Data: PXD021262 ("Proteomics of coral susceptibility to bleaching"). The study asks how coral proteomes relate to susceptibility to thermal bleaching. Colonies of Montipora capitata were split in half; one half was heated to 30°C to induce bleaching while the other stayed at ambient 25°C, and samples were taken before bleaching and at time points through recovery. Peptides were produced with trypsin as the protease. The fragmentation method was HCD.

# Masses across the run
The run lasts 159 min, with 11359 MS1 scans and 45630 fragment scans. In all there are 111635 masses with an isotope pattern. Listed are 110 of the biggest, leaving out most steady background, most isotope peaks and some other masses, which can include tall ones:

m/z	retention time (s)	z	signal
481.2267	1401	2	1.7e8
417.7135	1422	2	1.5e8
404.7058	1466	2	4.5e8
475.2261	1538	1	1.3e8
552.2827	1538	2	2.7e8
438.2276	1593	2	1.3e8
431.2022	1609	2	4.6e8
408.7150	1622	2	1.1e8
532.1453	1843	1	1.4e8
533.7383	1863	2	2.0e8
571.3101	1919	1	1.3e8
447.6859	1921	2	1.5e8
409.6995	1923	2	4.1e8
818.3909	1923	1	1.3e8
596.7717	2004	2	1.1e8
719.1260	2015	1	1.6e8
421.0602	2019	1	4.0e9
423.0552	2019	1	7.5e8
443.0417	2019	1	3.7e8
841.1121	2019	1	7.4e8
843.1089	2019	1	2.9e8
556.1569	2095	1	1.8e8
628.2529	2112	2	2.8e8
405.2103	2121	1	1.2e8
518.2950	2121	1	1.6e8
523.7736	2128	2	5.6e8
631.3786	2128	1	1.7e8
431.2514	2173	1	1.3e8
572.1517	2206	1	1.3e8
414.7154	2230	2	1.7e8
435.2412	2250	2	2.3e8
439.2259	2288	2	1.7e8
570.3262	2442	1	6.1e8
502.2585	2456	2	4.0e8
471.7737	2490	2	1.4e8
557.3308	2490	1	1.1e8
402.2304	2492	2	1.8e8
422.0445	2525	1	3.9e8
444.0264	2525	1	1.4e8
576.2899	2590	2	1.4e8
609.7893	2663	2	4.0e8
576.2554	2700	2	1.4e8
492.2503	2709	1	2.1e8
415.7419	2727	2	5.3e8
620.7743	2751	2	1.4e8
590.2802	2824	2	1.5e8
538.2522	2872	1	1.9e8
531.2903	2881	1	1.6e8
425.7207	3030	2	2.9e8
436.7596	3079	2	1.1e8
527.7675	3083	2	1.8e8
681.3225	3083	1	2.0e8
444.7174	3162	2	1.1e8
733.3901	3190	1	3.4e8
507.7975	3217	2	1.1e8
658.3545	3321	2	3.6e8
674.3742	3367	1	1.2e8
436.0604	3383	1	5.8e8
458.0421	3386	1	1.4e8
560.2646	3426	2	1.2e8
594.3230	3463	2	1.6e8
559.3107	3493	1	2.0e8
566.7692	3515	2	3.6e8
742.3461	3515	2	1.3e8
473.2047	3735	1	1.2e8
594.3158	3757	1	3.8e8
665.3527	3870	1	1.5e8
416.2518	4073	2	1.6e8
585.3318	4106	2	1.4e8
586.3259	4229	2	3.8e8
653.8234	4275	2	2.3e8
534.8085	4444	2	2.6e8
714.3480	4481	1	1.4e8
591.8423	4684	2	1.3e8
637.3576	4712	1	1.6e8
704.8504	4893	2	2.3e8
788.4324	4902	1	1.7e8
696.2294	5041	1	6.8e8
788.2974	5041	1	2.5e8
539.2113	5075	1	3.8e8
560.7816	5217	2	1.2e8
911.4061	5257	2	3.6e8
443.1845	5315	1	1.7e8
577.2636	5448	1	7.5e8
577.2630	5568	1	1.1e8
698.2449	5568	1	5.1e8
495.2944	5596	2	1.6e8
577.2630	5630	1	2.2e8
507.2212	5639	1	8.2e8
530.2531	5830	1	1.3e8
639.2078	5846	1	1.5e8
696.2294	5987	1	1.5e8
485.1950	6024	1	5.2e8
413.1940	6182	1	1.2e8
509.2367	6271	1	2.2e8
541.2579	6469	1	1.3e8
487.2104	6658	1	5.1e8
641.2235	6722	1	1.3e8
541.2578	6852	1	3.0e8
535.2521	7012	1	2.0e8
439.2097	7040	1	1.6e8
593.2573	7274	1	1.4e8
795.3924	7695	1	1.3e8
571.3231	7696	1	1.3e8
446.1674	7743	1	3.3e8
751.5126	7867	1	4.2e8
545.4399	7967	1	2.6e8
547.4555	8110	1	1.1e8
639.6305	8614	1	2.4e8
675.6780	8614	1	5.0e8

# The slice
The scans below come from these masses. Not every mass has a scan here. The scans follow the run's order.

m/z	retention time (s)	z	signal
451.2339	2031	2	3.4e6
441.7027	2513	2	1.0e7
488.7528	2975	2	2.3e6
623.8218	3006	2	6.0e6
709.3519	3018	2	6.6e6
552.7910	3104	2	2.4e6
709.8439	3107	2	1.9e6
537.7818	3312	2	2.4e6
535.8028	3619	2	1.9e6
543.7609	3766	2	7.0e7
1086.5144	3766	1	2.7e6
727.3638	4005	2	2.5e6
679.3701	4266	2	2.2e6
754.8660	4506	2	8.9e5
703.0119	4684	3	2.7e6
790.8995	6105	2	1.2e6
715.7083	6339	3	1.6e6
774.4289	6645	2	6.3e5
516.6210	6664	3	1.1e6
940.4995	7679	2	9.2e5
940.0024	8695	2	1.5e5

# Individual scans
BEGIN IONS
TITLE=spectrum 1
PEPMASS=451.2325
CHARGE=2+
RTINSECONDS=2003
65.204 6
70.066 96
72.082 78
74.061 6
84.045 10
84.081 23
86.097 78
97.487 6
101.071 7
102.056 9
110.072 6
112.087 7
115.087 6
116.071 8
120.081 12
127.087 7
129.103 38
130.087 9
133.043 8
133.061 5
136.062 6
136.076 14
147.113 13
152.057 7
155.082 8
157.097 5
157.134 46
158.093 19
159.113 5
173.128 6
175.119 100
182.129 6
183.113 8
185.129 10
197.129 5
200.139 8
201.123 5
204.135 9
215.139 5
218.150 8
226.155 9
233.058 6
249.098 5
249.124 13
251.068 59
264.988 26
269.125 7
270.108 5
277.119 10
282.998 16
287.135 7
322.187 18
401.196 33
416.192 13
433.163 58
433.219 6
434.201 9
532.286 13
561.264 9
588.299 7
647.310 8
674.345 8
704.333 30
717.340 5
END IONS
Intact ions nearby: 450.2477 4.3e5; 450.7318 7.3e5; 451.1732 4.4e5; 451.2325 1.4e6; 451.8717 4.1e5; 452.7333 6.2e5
Rank 1: VPGDNSVGR picked at isotope +1, probability 99%
Marked peaks:
175.119  y1
70.066  Imm-P
72.082  Imm-V
401.196  y8++
704.333  y7
158.093  y1-NH3
532.286  y5
226.155  a3
647.310  y6
112.087  Imm-R-NH3
270.108  internal PGD
197.129  b2

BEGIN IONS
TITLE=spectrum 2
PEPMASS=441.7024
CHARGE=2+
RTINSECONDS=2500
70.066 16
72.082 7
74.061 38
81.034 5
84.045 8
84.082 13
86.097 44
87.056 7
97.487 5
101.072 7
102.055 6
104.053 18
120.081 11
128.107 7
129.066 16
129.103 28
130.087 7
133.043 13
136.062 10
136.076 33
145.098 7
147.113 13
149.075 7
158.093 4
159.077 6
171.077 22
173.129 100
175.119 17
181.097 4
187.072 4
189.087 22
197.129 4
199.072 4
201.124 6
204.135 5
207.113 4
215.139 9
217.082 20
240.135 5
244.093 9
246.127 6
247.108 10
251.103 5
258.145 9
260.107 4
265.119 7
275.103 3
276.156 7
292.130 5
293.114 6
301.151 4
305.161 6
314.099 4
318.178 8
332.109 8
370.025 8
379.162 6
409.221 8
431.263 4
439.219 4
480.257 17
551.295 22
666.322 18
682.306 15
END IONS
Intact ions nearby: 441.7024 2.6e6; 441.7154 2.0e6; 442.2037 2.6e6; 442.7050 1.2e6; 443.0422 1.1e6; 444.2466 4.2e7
Rank 1: TDDAASFR, probability 99%
Marked peaks:
74.061  a1
189.087  a2
551.295  y5
217.082  b2
666.322  y6
480.257  y4
175.119  y1
120.081  Imm-F
409.221  y3
332.109  b3
305.161  y2-NH3
199.072  b2-H2O
314.099  b3-H2O
158.093  y1-NH3

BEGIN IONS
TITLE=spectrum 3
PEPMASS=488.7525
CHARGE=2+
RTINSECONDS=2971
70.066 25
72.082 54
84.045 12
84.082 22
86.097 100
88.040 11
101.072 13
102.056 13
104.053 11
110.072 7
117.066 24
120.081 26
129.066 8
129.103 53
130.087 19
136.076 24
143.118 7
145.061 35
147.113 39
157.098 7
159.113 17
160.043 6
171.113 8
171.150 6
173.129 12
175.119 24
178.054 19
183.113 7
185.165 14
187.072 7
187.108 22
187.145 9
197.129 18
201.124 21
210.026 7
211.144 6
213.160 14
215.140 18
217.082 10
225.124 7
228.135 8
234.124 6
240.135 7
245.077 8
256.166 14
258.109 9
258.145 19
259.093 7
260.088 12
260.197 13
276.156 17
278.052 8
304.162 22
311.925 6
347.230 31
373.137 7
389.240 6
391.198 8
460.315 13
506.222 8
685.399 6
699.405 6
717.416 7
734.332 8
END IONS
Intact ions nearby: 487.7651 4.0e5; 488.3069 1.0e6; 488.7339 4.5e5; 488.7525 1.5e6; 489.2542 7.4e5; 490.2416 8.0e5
Rank 1: SGDEQISLK, probability 99%
Marked peaks:
86.097  Imm-L/I
129.103  y1-H2O
147.113  y1
145.061  b2
347.230  y3
117.066  a2
84.082  Imm-K-NH3
130.087  y1-NH3
260.197  y2
102.056  Imm-E
460.315  y4
101.072  Imm-Q
84.045  Imm-E-H2O
260.088  b3
88.040  Imm-D
717.416  y6
373.137  internal DEQ
699.405  y6-H2O

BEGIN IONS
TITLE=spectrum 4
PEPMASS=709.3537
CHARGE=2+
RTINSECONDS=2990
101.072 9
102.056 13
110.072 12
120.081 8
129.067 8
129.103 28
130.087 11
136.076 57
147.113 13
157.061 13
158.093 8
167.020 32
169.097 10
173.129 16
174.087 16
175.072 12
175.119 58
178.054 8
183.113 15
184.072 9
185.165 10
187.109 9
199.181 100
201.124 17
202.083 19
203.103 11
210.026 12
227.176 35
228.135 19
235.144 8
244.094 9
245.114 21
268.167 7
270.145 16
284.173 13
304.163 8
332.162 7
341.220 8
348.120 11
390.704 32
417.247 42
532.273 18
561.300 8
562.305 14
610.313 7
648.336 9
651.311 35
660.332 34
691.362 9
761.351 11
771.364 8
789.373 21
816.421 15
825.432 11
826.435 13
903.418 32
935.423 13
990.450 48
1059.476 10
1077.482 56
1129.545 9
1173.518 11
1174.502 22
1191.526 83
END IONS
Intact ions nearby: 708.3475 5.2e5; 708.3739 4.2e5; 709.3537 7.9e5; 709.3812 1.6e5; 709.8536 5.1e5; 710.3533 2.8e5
Rank 1: ILNSSNEQDLER, probability 99%
Marked peaks:
199.181  a2
1191.526  y10
175.119  y1
1077.482  y9
990.450  y8
417.247  y3
227.176  b2
660.332  y5
903.418  y7
1174.502  y10-NH3
789.373  y6
202.083  internal NS
228.135  internal LN
532.273  y4
174.087  internal NS-CO
102.056  Imm-E
157.061  internal SS-H2O
175.072  internal SS
1173.518  y10-H2O
1059.476  y9-H2O
244.094  internal NE
101.072  Imm-Q
184.072  internal NS-H2O
771.364  y6-H2O
341.220  b3
158.093  y1-NH3
304.163  y2

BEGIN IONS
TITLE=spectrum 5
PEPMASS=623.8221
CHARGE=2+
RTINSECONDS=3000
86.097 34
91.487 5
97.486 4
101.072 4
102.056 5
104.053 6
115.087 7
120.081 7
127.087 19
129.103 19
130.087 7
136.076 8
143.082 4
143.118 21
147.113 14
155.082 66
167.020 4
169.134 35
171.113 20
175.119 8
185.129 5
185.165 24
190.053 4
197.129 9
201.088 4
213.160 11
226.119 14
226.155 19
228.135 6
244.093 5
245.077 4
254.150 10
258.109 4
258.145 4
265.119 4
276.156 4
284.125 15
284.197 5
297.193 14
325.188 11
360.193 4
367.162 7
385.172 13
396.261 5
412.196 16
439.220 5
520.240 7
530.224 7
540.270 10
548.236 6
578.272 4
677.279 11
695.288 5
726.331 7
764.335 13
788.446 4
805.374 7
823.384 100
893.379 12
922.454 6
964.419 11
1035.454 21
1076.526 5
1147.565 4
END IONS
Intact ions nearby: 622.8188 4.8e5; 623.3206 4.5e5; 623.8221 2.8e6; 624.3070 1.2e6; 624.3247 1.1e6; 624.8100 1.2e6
Rank 1: VAGPVPGETYEK, probability 99%
Marked peaks:
823.384  y7
143.118  a2
171.113  b2
129.103  y1-H2O
412.196  y7++
284.125  internal PGE
147.113  y1
226.119  internal AGP
297.193  a4
385.172  internal PGET
677.279  internal PGETYE
325.188  b4
254.150  internal GPV
540.270  y4
136.076  Imm-Y
130.087  y1-NH3
805.374  y7-H2O
726.331  y6
548.236  internal PGETY
922.454  y8
228.135  b3
1076.526  y10
439.220  y3
102.056  Imm-E
258.145  y2-H2O
1147.565  y11
276.156  y2

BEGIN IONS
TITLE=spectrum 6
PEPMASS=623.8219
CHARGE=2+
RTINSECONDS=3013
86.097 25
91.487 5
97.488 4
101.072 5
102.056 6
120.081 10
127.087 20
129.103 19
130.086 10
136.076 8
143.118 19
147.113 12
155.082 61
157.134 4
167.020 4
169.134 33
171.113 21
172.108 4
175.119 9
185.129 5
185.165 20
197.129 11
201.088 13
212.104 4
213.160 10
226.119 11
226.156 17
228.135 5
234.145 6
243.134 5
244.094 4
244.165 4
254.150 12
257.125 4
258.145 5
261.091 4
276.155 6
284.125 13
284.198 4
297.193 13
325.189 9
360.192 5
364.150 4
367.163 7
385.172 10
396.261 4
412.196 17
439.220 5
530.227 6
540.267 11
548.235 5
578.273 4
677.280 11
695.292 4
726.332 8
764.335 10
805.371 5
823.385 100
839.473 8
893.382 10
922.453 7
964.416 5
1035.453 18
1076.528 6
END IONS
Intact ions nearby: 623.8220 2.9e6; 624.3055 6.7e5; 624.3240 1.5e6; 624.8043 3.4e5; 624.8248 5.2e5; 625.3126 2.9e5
Same precursor as scan 5 and at about the same time. The peaks in common include scan 5's y2, y3, y4, y6, y7, y7++, y8 and y10.
Rank 1: VAGPVPGETYEK, probability 99%
Marked peaks:
823.385  y7
171.113  b2
143.118  a2
129.103  y1-H2O
412.196  y7++
284.125  internal PGE
297.193  a4
254.150  internal GPV
147.113  y1
677.280  internal PGETYE
540.267  y4
226.119  internal AGP
130.086  y1-NH3
385.172  internal PGET
325.189  b4
136.076  Imm-Y
726.332  y6
922.453  y8
102.056  Imm-E
1076.528  y10
276.155  y2
805.371  y7-H2O
439.220  y3
228.135  b3
548.235  internal PGETY
258.145  y2-H2O

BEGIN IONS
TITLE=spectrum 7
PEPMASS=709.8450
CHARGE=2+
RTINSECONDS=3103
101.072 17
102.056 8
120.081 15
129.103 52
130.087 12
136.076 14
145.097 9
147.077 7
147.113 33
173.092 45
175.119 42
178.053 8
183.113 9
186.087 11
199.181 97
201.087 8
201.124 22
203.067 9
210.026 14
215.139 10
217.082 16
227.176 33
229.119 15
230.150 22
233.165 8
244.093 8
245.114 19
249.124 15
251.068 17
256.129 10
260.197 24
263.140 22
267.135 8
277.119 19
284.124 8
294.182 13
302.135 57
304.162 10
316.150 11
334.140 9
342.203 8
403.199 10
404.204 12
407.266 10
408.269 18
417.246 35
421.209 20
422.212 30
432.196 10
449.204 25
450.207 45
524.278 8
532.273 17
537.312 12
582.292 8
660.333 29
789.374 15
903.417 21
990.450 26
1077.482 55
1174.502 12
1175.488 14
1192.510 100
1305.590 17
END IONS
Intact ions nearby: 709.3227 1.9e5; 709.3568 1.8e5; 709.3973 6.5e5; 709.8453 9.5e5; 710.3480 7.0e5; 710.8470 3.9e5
Compared with scan 4, the neutral mass is about 0.98 Da heavier. Recurring here: scan 4's y2, y3, y4, y5, y6, y7, y8 and y9. Shifted by that mass: that scan's b3 to 342.203, y10 to 1192.510.
Rank 1: ILN[Deamidated]SSNEQDLER, probability 99%
Marked peaks:
1192.510  y10
199.181  a2
1077.482  y9
175.119  y1
417.246  y3
227.176  b2
660.333  y5
990.450  y8
903.417  y7
1305.590  y11
101.072  Imm-Q
532.273  y4
789.374  y6
1175.488  y10-NH3
1174.502  y10-H2O
316.150  internal LN[Deamidated]S
304.162  y2
102.056  Imm-E
342.203  b3

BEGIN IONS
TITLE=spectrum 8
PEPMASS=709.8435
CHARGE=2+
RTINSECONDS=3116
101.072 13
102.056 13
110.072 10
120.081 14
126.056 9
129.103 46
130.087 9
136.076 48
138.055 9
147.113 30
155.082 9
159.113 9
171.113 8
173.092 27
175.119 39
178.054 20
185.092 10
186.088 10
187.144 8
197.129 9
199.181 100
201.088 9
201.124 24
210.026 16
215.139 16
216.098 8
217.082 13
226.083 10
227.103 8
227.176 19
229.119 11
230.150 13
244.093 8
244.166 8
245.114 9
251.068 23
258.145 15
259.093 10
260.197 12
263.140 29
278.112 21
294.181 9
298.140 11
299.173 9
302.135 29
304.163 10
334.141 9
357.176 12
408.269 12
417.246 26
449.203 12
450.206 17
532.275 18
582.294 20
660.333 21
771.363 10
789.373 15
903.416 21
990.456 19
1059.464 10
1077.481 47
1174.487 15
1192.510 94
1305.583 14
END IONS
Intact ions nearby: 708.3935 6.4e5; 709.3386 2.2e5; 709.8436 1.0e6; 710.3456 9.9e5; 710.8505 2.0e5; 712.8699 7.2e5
The same precursor as scan 7 and at about the same time. The peaks in common include scan 7's y4, y5, y6, y7, y8, y9, y10 and y11.
Rank 1: ILN[Deamidated]SSNEQDLER, probability 99%
Marked peaks:
199.181  a2
1192.510  y10
1077.481  y9
175.119  y1
417.246  y3
201.124  internal LN[Deamidated]-CO
903.416  y7
660.333  y5
990.456  y8
227.176  b2
532.275  y4
789.373  y6
1305.583  y11
101.072  Imm-Q
102.056  Imm-E
357.176  internal QDL
229.119  internal LN[Deamidated]
771.363  y6-H2O
1059.464  y9-H2O
304.163  y2
226.083  internal NE-H2O
216.098  internal NE-CO
244.093  internal NE

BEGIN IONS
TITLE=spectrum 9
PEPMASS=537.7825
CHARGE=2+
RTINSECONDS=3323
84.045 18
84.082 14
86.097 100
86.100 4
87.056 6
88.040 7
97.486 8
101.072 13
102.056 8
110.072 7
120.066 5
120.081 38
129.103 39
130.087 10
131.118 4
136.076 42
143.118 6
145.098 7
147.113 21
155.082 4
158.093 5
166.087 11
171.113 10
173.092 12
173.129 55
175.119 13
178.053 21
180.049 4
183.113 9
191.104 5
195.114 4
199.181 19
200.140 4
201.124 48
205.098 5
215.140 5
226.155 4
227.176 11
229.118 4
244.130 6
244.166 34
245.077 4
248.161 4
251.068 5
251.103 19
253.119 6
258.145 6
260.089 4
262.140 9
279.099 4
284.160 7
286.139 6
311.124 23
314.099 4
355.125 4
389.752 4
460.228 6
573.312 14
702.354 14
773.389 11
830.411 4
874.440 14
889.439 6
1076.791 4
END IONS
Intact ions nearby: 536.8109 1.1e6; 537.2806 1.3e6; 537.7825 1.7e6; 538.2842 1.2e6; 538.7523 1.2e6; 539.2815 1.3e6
Rank 1: SLTAEINNGR, probability 70%; alternatively SLTAELNNGR, probability 30%
Marked peaks for the first candidate:
86.097  Imm-L/I
173.129  a2
201.124  b2
84.045  Imm-E-H2O
573.312  y5
702.354  y6
874.440  y8
175.119  y1
773.389  y7
183.113  b2-H2O
102.056  Imm-E
284.160  b3-H2O
460.228  y4
87.056  Imm-N
158.093  y1-NH3

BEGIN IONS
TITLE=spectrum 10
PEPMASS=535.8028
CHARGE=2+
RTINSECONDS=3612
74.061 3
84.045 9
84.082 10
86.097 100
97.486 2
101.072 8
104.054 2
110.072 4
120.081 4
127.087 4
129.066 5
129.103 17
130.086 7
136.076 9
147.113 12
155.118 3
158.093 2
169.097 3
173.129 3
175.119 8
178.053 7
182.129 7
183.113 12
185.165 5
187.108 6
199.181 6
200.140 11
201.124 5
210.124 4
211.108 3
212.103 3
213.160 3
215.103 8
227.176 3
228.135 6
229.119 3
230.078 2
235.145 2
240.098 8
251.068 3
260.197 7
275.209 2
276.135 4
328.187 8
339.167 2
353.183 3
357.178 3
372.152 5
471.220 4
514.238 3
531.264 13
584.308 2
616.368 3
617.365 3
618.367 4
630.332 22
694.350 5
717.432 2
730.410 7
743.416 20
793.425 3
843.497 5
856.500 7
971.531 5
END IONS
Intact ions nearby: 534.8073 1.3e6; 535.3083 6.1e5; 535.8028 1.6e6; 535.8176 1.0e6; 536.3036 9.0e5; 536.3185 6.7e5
Rank 1: VDILVNNGAR, probability 99%
Marked peaks:
86.097  Imm-L/I
630.332  y6
743.416  y7
531.264  y5
328.187  b3
101.072  internal GA-CO
215.103  b2
175.119  y1
856.500  y8
199.181  internal IL-CO
187.108  a2
185.165  internal LV-CO
201.124  internal DI-CO
129.066  internal GA
971.531  y9
213.160  internal LV
514.238  y5-NH3
227.176  internal IL
229.119  internal DI
158.093  y1-NH3

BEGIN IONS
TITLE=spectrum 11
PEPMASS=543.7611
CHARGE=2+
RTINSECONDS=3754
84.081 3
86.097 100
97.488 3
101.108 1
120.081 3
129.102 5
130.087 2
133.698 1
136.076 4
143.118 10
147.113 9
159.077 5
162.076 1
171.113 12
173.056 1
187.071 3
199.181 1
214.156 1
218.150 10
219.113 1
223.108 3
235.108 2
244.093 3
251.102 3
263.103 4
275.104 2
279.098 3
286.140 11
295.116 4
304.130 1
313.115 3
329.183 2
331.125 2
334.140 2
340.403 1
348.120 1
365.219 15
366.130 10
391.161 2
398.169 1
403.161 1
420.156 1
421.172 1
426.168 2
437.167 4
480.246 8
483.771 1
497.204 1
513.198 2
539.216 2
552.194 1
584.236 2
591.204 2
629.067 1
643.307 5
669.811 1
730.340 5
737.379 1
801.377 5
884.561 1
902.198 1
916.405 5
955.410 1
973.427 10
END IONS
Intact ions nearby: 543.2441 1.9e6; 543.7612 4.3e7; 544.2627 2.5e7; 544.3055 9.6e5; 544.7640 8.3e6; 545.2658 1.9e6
Rank 1: LGDASYDFAK, probability 99%
Marked peaks:
86.097  Imm-L/I
365.219  y3
171.113  b2
286.140  b3
218.150  y2
366.130  internal SYD
973.427  y9
143.118  a2
147.113  y1
480.246  y4
129.102  y1-H2O
730.340  y6
643.307  y5
159.077  internal AS
916.405  y8
801.377  y7
136.076  Imm-Y
437.167  internal DASY
263.103  internal DF
223.108  internal SY-CO
84.081  Imm-K-NH3
187.071  internal DA
251.102  internal SY
279.098  internal YD
120.081  Imm-F
244.093  internal GDA
130.087  y1-NH3
426.168  internal YDF
331.125  internal GDAS
334.140  internal DFA
235.108  internal DF-CO
513.198  internal SYDF
173.056  internal GD
348.120  internal SYD-H2O
101.108  Imm-K
219.113  internal FA
497.204  internal YDFA
955.410  y9-H2O

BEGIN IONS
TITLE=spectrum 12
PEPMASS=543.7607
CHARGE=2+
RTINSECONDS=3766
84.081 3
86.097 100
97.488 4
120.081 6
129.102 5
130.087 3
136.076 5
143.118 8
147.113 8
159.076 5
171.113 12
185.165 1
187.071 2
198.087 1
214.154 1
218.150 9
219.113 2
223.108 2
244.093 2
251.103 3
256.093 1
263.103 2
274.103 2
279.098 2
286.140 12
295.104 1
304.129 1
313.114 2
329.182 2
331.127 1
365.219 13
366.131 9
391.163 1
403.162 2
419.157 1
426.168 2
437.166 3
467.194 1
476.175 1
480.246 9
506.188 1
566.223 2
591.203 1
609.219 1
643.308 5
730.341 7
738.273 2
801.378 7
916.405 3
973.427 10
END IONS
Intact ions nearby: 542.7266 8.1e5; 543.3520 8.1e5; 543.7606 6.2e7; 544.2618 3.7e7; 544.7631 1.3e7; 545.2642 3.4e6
The same precursor as scan 11 and at about the same time. Recurring here: that scan's y2, y3, y4, y5, y6, y7, y8 and y9.
Rank 1: LGDASYDFAK, probability 99%
Marked peaks:
86.097  Imm-L/I
365.219  y3
171.113  b2
286.140  b3
973.427  y9
218.150  y2
480.246  y4
366.131  internal SYD
147.113  y1
143.118  a2
730.341  y6
801.378  y7
120.081  Imm-F
129.102  y1-H2O
643.308  y5
159.076  internal AS
136.076  Imm-Y
916.405  y8
84.081  Imm-K-NH3
130.087  y1-NH3
251.103  internal SY
437.166  internal DASY
279.098  internal YD
244.093  internal GDA
187.071  internal DA
223.108  internal SY-CO
219.113  internal FA
263.103  internal DF
274.103  internal DAS
426.168  internal YDF
256.093  internal DAS-H2O
331.127  internal GDAS

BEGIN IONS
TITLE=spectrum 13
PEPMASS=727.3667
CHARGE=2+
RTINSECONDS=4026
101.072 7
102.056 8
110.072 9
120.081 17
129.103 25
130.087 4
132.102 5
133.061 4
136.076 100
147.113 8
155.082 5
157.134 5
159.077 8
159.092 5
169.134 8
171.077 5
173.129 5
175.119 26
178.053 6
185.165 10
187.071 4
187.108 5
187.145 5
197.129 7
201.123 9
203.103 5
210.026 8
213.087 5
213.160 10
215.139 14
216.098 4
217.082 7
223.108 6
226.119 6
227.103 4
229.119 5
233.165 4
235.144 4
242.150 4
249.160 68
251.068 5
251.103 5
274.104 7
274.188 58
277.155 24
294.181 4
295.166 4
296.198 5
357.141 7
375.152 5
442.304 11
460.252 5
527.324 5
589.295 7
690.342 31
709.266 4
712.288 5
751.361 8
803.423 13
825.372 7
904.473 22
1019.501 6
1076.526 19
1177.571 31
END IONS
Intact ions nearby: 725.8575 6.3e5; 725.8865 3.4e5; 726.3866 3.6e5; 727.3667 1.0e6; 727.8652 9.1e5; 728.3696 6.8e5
Rank 1: YLTGN[Deamidated]TITEADVR, probability 99%
Marked peaks:
136.076  Imm-Y
249.160  a2
274.188  y2
1177.571  y11
690.342  y6
175.119  y1
277.155  b2
904.473  y8
1076.526  y10
215.139  internal LT
803.423  y7
159.077  internal TG
102.056  Imm-E
197.129  internal LT-H2O
589.295  y5
217.082  internal N[Deamidated]T
274.104  internal TGN[Deamidated]
1019.501  y9
187.145  internal LT-CO
460.252  y4
375.152  internal TGN[Deamidated]T
187.071  internal AD

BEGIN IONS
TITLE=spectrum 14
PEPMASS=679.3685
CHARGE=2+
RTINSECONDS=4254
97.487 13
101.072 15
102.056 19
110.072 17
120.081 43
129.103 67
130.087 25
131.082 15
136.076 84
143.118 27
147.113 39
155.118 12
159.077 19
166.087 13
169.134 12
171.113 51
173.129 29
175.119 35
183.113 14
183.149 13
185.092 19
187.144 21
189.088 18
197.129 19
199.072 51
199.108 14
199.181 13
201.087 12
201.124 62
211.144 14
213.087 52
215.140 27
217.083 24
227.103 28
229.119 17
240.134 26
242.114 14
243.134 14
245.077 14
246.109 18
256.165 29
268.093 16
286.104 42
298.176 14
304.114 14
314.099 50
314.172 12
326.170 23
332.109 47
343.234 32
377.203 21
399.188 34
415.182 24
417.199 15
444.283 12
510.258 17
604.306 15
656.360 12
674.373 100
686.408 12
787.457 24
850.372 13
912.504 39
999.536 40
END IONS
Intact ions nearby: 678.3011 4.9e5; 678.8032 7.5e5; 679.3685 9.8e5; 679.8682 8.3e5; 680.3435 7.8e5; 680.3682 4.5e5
Rank 1: LSGTPDIPSITEK, probability 99%
Marked peaks:
674.373  y6
129.103  y1-H2O
201.124  b2
999.536  y9
147.113  y1
173.129  a2
240.134  b3-H2O
130.087  y1-NH3
787.457  y7
326.170  internal PDI
377.203  y3
102.056  Imm-E
246.109  internal SGT
510.258  internal PDIPS
183.113  b2-H2O
298.176  internal IPS
656.360  y6-H2O

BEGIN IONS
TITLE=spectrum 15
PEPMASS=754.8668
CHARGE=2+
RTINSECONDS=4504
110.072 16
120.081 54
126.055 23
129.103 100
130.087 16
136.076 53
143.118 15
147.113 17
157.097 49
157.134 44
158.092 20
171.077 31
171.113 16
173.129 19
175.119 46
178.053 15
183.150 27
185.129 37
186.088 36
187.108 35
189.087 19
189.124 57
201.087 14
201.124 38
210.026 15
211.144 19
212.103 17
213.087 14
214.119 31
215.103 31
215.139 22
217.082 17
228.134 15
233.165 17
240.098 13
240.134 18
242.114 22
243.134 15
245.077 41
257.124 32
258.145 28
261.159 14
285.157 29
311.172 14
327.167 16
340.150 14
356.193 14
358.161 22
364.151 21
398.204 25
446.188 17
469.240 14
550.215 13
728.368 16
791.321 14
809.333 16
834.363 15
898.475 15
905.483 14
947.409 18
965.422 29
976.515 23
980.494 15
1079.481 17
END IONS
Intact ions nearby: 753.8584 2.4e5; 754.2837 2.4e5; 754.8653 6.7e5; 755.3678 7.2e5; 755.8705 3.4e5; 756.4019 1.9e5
Rank 1: GVTSAADYEAVNAAIG, probability 80%
Marked peaks:
129.103  a2
189.124  y2
136.076  Imm-Y
157.097  b2
257.124  internal NAA
965.422  b10
285.157  internal AVN
258.145  b3
398.204  b5-H2O
364.151  internal YEA
240.134  b3-H2O
947.409  b10-H2O
327.167  b4-H2O
171.113  y2-H2O
356.193  internal AVNA
469.240  b6-H2O

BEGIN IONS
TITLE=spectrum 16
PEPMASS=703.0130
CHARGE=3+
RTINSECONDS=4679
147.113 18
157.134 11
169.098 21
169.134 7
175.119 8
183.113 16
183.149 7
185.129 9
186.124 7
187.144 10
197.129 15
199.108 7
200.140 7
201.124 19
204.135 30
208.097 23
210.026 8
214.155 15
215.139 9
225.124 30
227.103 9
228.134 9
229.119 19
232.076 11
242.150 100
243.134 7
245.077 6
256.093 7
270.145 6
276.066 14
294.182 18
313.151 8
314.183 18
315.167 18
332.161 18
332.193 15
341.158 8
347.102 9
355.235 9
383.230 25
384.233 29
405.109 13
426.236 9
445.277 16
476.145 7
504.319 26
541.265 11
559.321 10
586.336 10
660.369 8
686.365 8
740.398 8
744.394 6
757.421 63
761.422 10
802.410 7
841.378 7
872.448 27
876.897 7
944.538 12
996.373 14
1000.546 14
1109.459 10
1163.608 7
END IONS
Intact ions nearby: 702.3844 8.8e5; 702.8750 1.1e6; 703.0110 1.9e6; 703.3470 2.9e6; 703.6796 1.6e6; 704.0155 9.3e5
Rank 1: LQIAC[Carbamidomethyl]DENYKDPTNLQGK, probability 99%
Marked peaks:
242.150  b2
757.421  y7
204.135  y2
225.124  b2-NH3
872.448  y8
315.167  y3-NH3
147.113  y1
314.183  y3-H2O
445.277  y4
332.193  y3
214.155  a2
1000.546  y9
276.066  internal C[Carbamidomethyl]D
405.109  internal C[Carbamidomethyl]DE
157.134  internal IA-CO
232.076  internal AC[Carbamidomethyl]
559.321  y5
185.129  internal IA
355.235  b3
426.236  internal PTNL
347.102  internal AC[Carbamidomethyl]D
228.134  internal NL
740.398  y7-NH3
313.151  internal PTN
660.369  y6
186.124  y2-H2O
841.378  y14++
476.145  internal AC[Carbamidomethyl]DE
876.897  y15++
200.140  internal NL-CO
1163.608  y10
199.108  internal PT
245.077  internal DE

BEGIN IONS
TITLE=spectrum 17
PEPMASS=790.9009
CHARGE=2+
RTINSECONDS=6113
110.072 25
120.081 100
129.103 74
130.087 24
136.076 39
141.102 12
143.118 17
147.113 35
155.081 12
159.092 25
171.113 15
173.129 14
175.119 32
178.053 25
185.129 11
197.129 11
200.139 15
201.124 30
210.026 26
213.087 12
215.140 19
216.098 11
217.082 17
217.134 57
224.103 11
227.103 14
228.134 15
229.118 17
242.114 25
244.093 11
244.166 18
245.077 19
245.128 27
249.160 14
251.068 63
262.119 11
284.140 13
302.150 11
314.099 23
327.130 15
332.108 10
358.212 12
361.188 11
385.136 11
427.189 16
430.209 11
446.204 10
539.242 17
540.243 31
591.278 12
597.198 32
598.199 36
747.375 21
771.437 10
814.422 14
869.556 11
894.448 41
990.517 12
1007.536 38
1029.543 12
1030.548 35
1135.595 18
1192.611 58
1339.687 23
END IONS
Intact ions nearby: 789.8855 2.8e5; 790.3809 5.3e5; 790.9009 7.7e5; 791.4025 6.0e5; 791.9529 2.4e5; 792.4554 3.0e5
Rank 1: SGPFGQLFRPDNFV, probability 50%; alternatively SGPFGQIFRPDNFV, probability 50%
Marked peaks for the first candidate:
120.081  Imm-F
1192.611  y10
894.448  y7
1007.536  y8
242.114  b3
1339.687  y11
747.375  y6
1135.595  y9
327.130  internal PDN
591.278  y5
990.517  b9
224.103  b3-H2O
430.209  internal PFGQ
361.188  y3-H2O
302.150  internal GPF
446.204  b5

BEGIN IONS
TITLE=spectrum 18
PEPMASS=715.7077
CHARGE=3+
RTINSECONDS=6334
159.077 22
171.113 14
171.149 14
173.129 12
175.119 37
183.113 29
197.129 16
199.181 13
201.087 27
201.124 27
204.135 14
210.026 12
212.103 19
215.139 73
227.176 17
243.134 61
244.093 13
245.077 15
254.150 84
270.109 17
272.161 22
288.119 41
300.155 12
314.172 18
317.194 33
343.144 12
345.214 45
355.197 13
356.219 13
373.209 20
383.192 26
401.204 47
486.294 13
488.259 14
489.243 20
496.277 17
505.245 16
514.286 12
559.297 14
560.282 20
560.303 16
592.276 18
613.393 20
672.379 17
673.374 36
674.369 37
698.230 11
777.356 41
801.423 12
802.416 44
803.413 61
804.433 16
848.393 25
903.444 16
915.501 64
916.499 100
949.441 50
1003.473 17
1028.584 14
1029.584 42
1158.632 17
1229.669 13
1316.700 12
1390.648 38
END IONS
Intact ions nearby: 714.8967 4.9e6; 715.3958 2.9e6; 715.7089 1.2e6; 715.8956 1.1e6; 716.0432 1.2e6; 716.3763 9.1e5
Rank 1: LEGTLLKPNMVTAGQSC[Carbamidomethyl]PTK, probability 99%
Marked peaks:
215.139  a2
243.134  b2
949.441  y9
401.204  b4
345.214  y3
288.119  internal EGT
777.356  y7
1390.648  y13
383.192  b4-H2O
848.393  y8
272.161  a3
373.209  a4
592.276  y5
496.277  b5-H2O
270.109  internal EGT-H2O
505.245  y4
486.294  a5
514.286  b5
343.144  internal PNM
300.155  b3

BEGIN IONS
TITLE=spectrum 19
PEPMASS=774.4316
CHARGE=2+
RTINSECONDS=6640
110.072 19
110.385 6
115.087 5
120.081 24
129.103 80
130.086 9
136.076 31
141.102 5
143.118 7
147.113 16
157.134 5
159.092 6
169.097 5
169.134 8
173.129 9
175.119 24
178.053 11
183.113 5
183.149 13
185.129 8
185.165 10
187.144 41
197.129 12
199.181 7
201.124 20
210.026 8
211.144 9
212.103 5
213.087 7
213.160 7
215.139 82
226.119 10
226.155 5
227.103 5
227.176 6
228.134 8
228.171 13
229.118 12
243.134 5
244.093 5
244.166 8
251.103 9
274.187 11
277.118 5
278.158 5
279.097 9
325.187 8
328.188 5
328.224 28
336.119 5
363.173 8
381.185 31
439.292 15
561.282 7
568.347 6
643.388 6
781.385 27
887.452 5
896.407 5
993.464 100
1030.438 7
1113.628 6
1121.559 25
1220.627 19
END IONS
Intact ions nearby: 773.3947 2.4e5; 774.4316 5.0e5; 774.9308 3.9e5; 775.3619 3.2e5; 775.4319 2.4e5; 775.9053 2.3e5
Rank 1: TLIVKPDNTYEVR, probability 90%
Marked peaks:
993.464  y8
215.139  b2
187.144  a2
136.076  Imm-Y
328.224  b3
781.385  y6
1121.559  y9
175.119  y1
201.124  internal EV-CO
1220.627  y10
228.171  internal VK
229.118  internal EV
197.129  b2-H2O
274.187  y2
185.165  internal IV-CO
561.282  y9++
199.181  internal LI-CO
213.160  internal IV
213.087  internal PD
227.176  internal LI
896.407  y7
226.155  internal KP

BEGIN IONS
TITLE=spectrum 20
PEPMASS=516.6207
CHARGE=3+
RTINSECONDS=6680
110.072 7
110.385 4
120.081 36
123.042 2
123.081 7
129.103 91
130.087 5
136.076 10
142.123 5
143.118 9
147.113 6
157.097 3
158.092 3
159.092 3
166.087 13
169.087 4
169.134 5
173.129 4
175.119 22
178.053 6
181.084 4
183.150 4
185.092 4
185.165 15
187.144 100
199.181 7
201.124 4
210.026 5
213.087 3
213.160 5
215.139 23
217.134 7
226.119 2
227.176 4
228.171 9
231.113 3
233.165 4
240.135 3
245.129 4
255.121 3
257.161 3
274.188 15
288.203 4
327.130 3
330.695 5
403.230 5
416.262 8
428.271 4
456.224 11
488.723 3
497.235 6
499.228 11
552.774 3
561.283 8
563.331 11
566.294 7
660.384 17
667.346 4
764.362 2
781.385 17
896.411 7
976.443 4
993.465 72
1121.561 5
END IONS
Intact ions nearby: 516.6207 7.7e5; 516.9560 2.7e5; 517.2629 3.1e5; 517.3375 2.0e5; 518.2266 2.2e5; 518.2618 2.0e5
Same neutral mass as scan 19, at another charge. Recurring here: that scan's b2, y1, y2, y6, y7, y8, y9 and y9++.
Rank 1: TLIVKPDNTYEVR, probability 99%
Marked peaks:
187.144  a2
993.465  y8
215.139  b2
175.119  y1
781.385  y6
274.188  y2
185.165  internal IV-CO
136.076  Imm-Y
228.171  internal VK
561.283  y9++
566.294  y4
896.411  y7
199.181  internal LI-CO
497.235  y8++
213.160  internal IV
403.230  y3
1121.561  y9
227.176  internal LI
976.443  y8-NH3
667.346  y5
185.092  internal PD-CO
257.161  y2-NH3
552.774  y9-NH3++
213.087  internal PD
488.723  y8-NH3++
327.130  internal PDN
158.092  y1-NH3
764.362  y6-NH3

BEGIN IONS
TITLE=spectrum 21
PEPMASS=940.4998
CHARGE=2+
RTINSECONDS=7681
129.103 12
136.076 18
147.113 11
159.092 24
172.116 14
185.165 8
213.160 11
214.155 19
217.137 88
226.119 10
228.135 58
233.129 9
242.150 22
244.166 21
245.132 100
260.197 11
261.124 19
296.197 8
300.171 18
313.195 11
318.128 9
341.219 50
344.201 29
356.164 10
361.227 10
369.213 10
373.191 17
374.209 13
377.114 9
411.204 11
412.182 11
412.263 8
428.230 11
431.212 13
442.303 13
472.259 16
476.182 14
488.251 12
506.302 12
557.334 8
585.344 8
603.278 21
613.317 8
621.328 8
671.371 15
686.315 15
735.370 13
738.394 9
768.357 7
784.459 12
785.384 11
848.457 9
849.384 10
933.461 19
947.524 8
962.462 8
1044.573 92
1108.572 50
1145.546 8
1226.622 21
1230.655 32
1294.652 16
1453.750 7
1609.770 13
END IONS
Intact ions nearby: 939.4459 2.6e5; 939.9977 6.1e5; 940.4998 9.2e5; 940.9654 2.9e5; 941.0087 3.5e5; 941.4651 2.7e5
Rank 1: MLVQLWPYINDM[Oxidation]VIK picked at isotope +1, probability 99%
Marked peaks:
245.132  b2
1044.573  y9-CH4SO
217.137  a2
341.219  internal LVQ
1108.572  y9
1230.655  y10-CH4SO
344.201  b3
159.092  Imm-W
603.278  internal PYIND
136.076  Imm-Y
472.259  b4
1294.652  y10
671.371  y6-CH4SO
476.182  internal NDM[Oxidation]V
735.370  y6
442.303  y4-CH4SO
374.209  internal PYI
506.302  y4
488.251  internal PYIN
784.459  y7-CH4SO
129.103  y1-H2O
260.197  y2
428.230  internal QLW
147.113  y1
377.114  internal NDM[Oxidation]
848.457  y7
947.524  y8-CH4SO
585.344  b5
557.334  y5-CH4SO
621.328  y5

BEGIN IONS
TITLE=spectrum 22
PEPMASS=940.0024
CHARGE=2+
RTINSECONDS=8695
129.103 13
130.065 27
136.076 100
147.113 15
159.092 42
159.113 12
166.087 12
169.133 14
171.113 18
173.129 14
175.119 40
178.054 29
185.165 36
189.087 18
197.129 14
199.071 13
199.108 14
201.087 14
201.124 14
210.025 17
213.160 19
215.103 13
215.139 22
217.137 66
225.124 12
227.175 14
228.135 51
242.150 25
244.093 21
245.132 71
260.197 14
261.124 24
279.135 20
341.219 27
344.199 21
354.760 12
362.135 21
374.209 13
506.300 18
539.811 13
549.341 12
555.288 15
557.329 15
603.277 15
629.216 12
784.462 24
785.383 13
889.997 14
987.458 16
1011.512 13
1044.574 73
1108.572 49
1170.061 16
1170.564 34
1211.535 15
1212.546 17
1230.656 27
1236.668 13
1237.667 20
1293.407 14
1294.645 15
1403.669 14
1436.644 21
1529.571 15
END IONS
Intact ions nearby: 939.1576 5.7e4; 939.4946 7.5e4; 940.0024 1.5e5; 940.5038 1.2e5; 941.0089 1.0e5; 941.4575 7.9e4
Rank 1: MLVQLWPYINDM[Oxidation]VIK, probability 99%
Marked peaks:
136.076  Imm-Y
1044.574  y9-CH4SO
245.132  b2
217.137  a2
1108.572  y9
159.092  Imm-W
341.219  internal LVQ
1230.656  y10-CH4SO
344.199  b3
506.300  y4
1294.645  y10
603.277  internal PYIND
557.329  y5-CH4SO
147.113  y1
260.197  y2
129.103  y1-H2O
1011.512  y8
374.209  internal PYI

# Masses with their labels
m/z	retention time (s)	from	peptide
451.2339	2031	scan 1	VPGDNSVGR picked at isotope +1
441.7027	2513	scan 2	TDDAASFR
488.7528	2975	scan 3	SGDEQISLK
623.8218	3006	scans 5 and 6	VAGPVPGETYEK
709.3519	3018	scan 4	ILNSSNEQDLER
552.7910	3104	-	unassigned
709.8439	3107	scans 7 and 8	ILN[Deamidated]SSNEQDLER
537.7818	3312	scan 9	SLTAEINNGR (I or L uncertain)
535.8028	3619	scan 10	VDILVNNGAR
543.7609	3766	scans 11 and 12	LGDASYDFAK
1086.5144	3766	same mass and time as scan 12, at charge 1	LGDASYDFAK
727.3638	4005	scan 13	YLTGN[Deamidated]TITEADVR
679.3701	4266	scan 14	LSGTPDIPSITEK
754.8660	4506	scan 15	GVTSAADYEAVNAAIG (uncertain)
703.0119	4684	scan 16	LQIAC[Carbamidomethyl]DENYKDPTNLQGK
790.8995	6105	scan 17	SGPFGQLFRPDNFV (I or L uncertain)
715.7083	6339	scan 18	LEGTLLKPNMVTAGQSC[Carbamidomethyl]PTK
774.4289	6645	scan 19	TLIVKPDNTYEVR
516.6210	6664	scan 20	TLIVKPDNTYEVR
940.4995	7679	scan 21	MLVQLWPYINDM[Oxidation]VIK picked at isotope +1
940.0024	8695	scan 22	MLVQLWPYINDM[Oxidation]VIK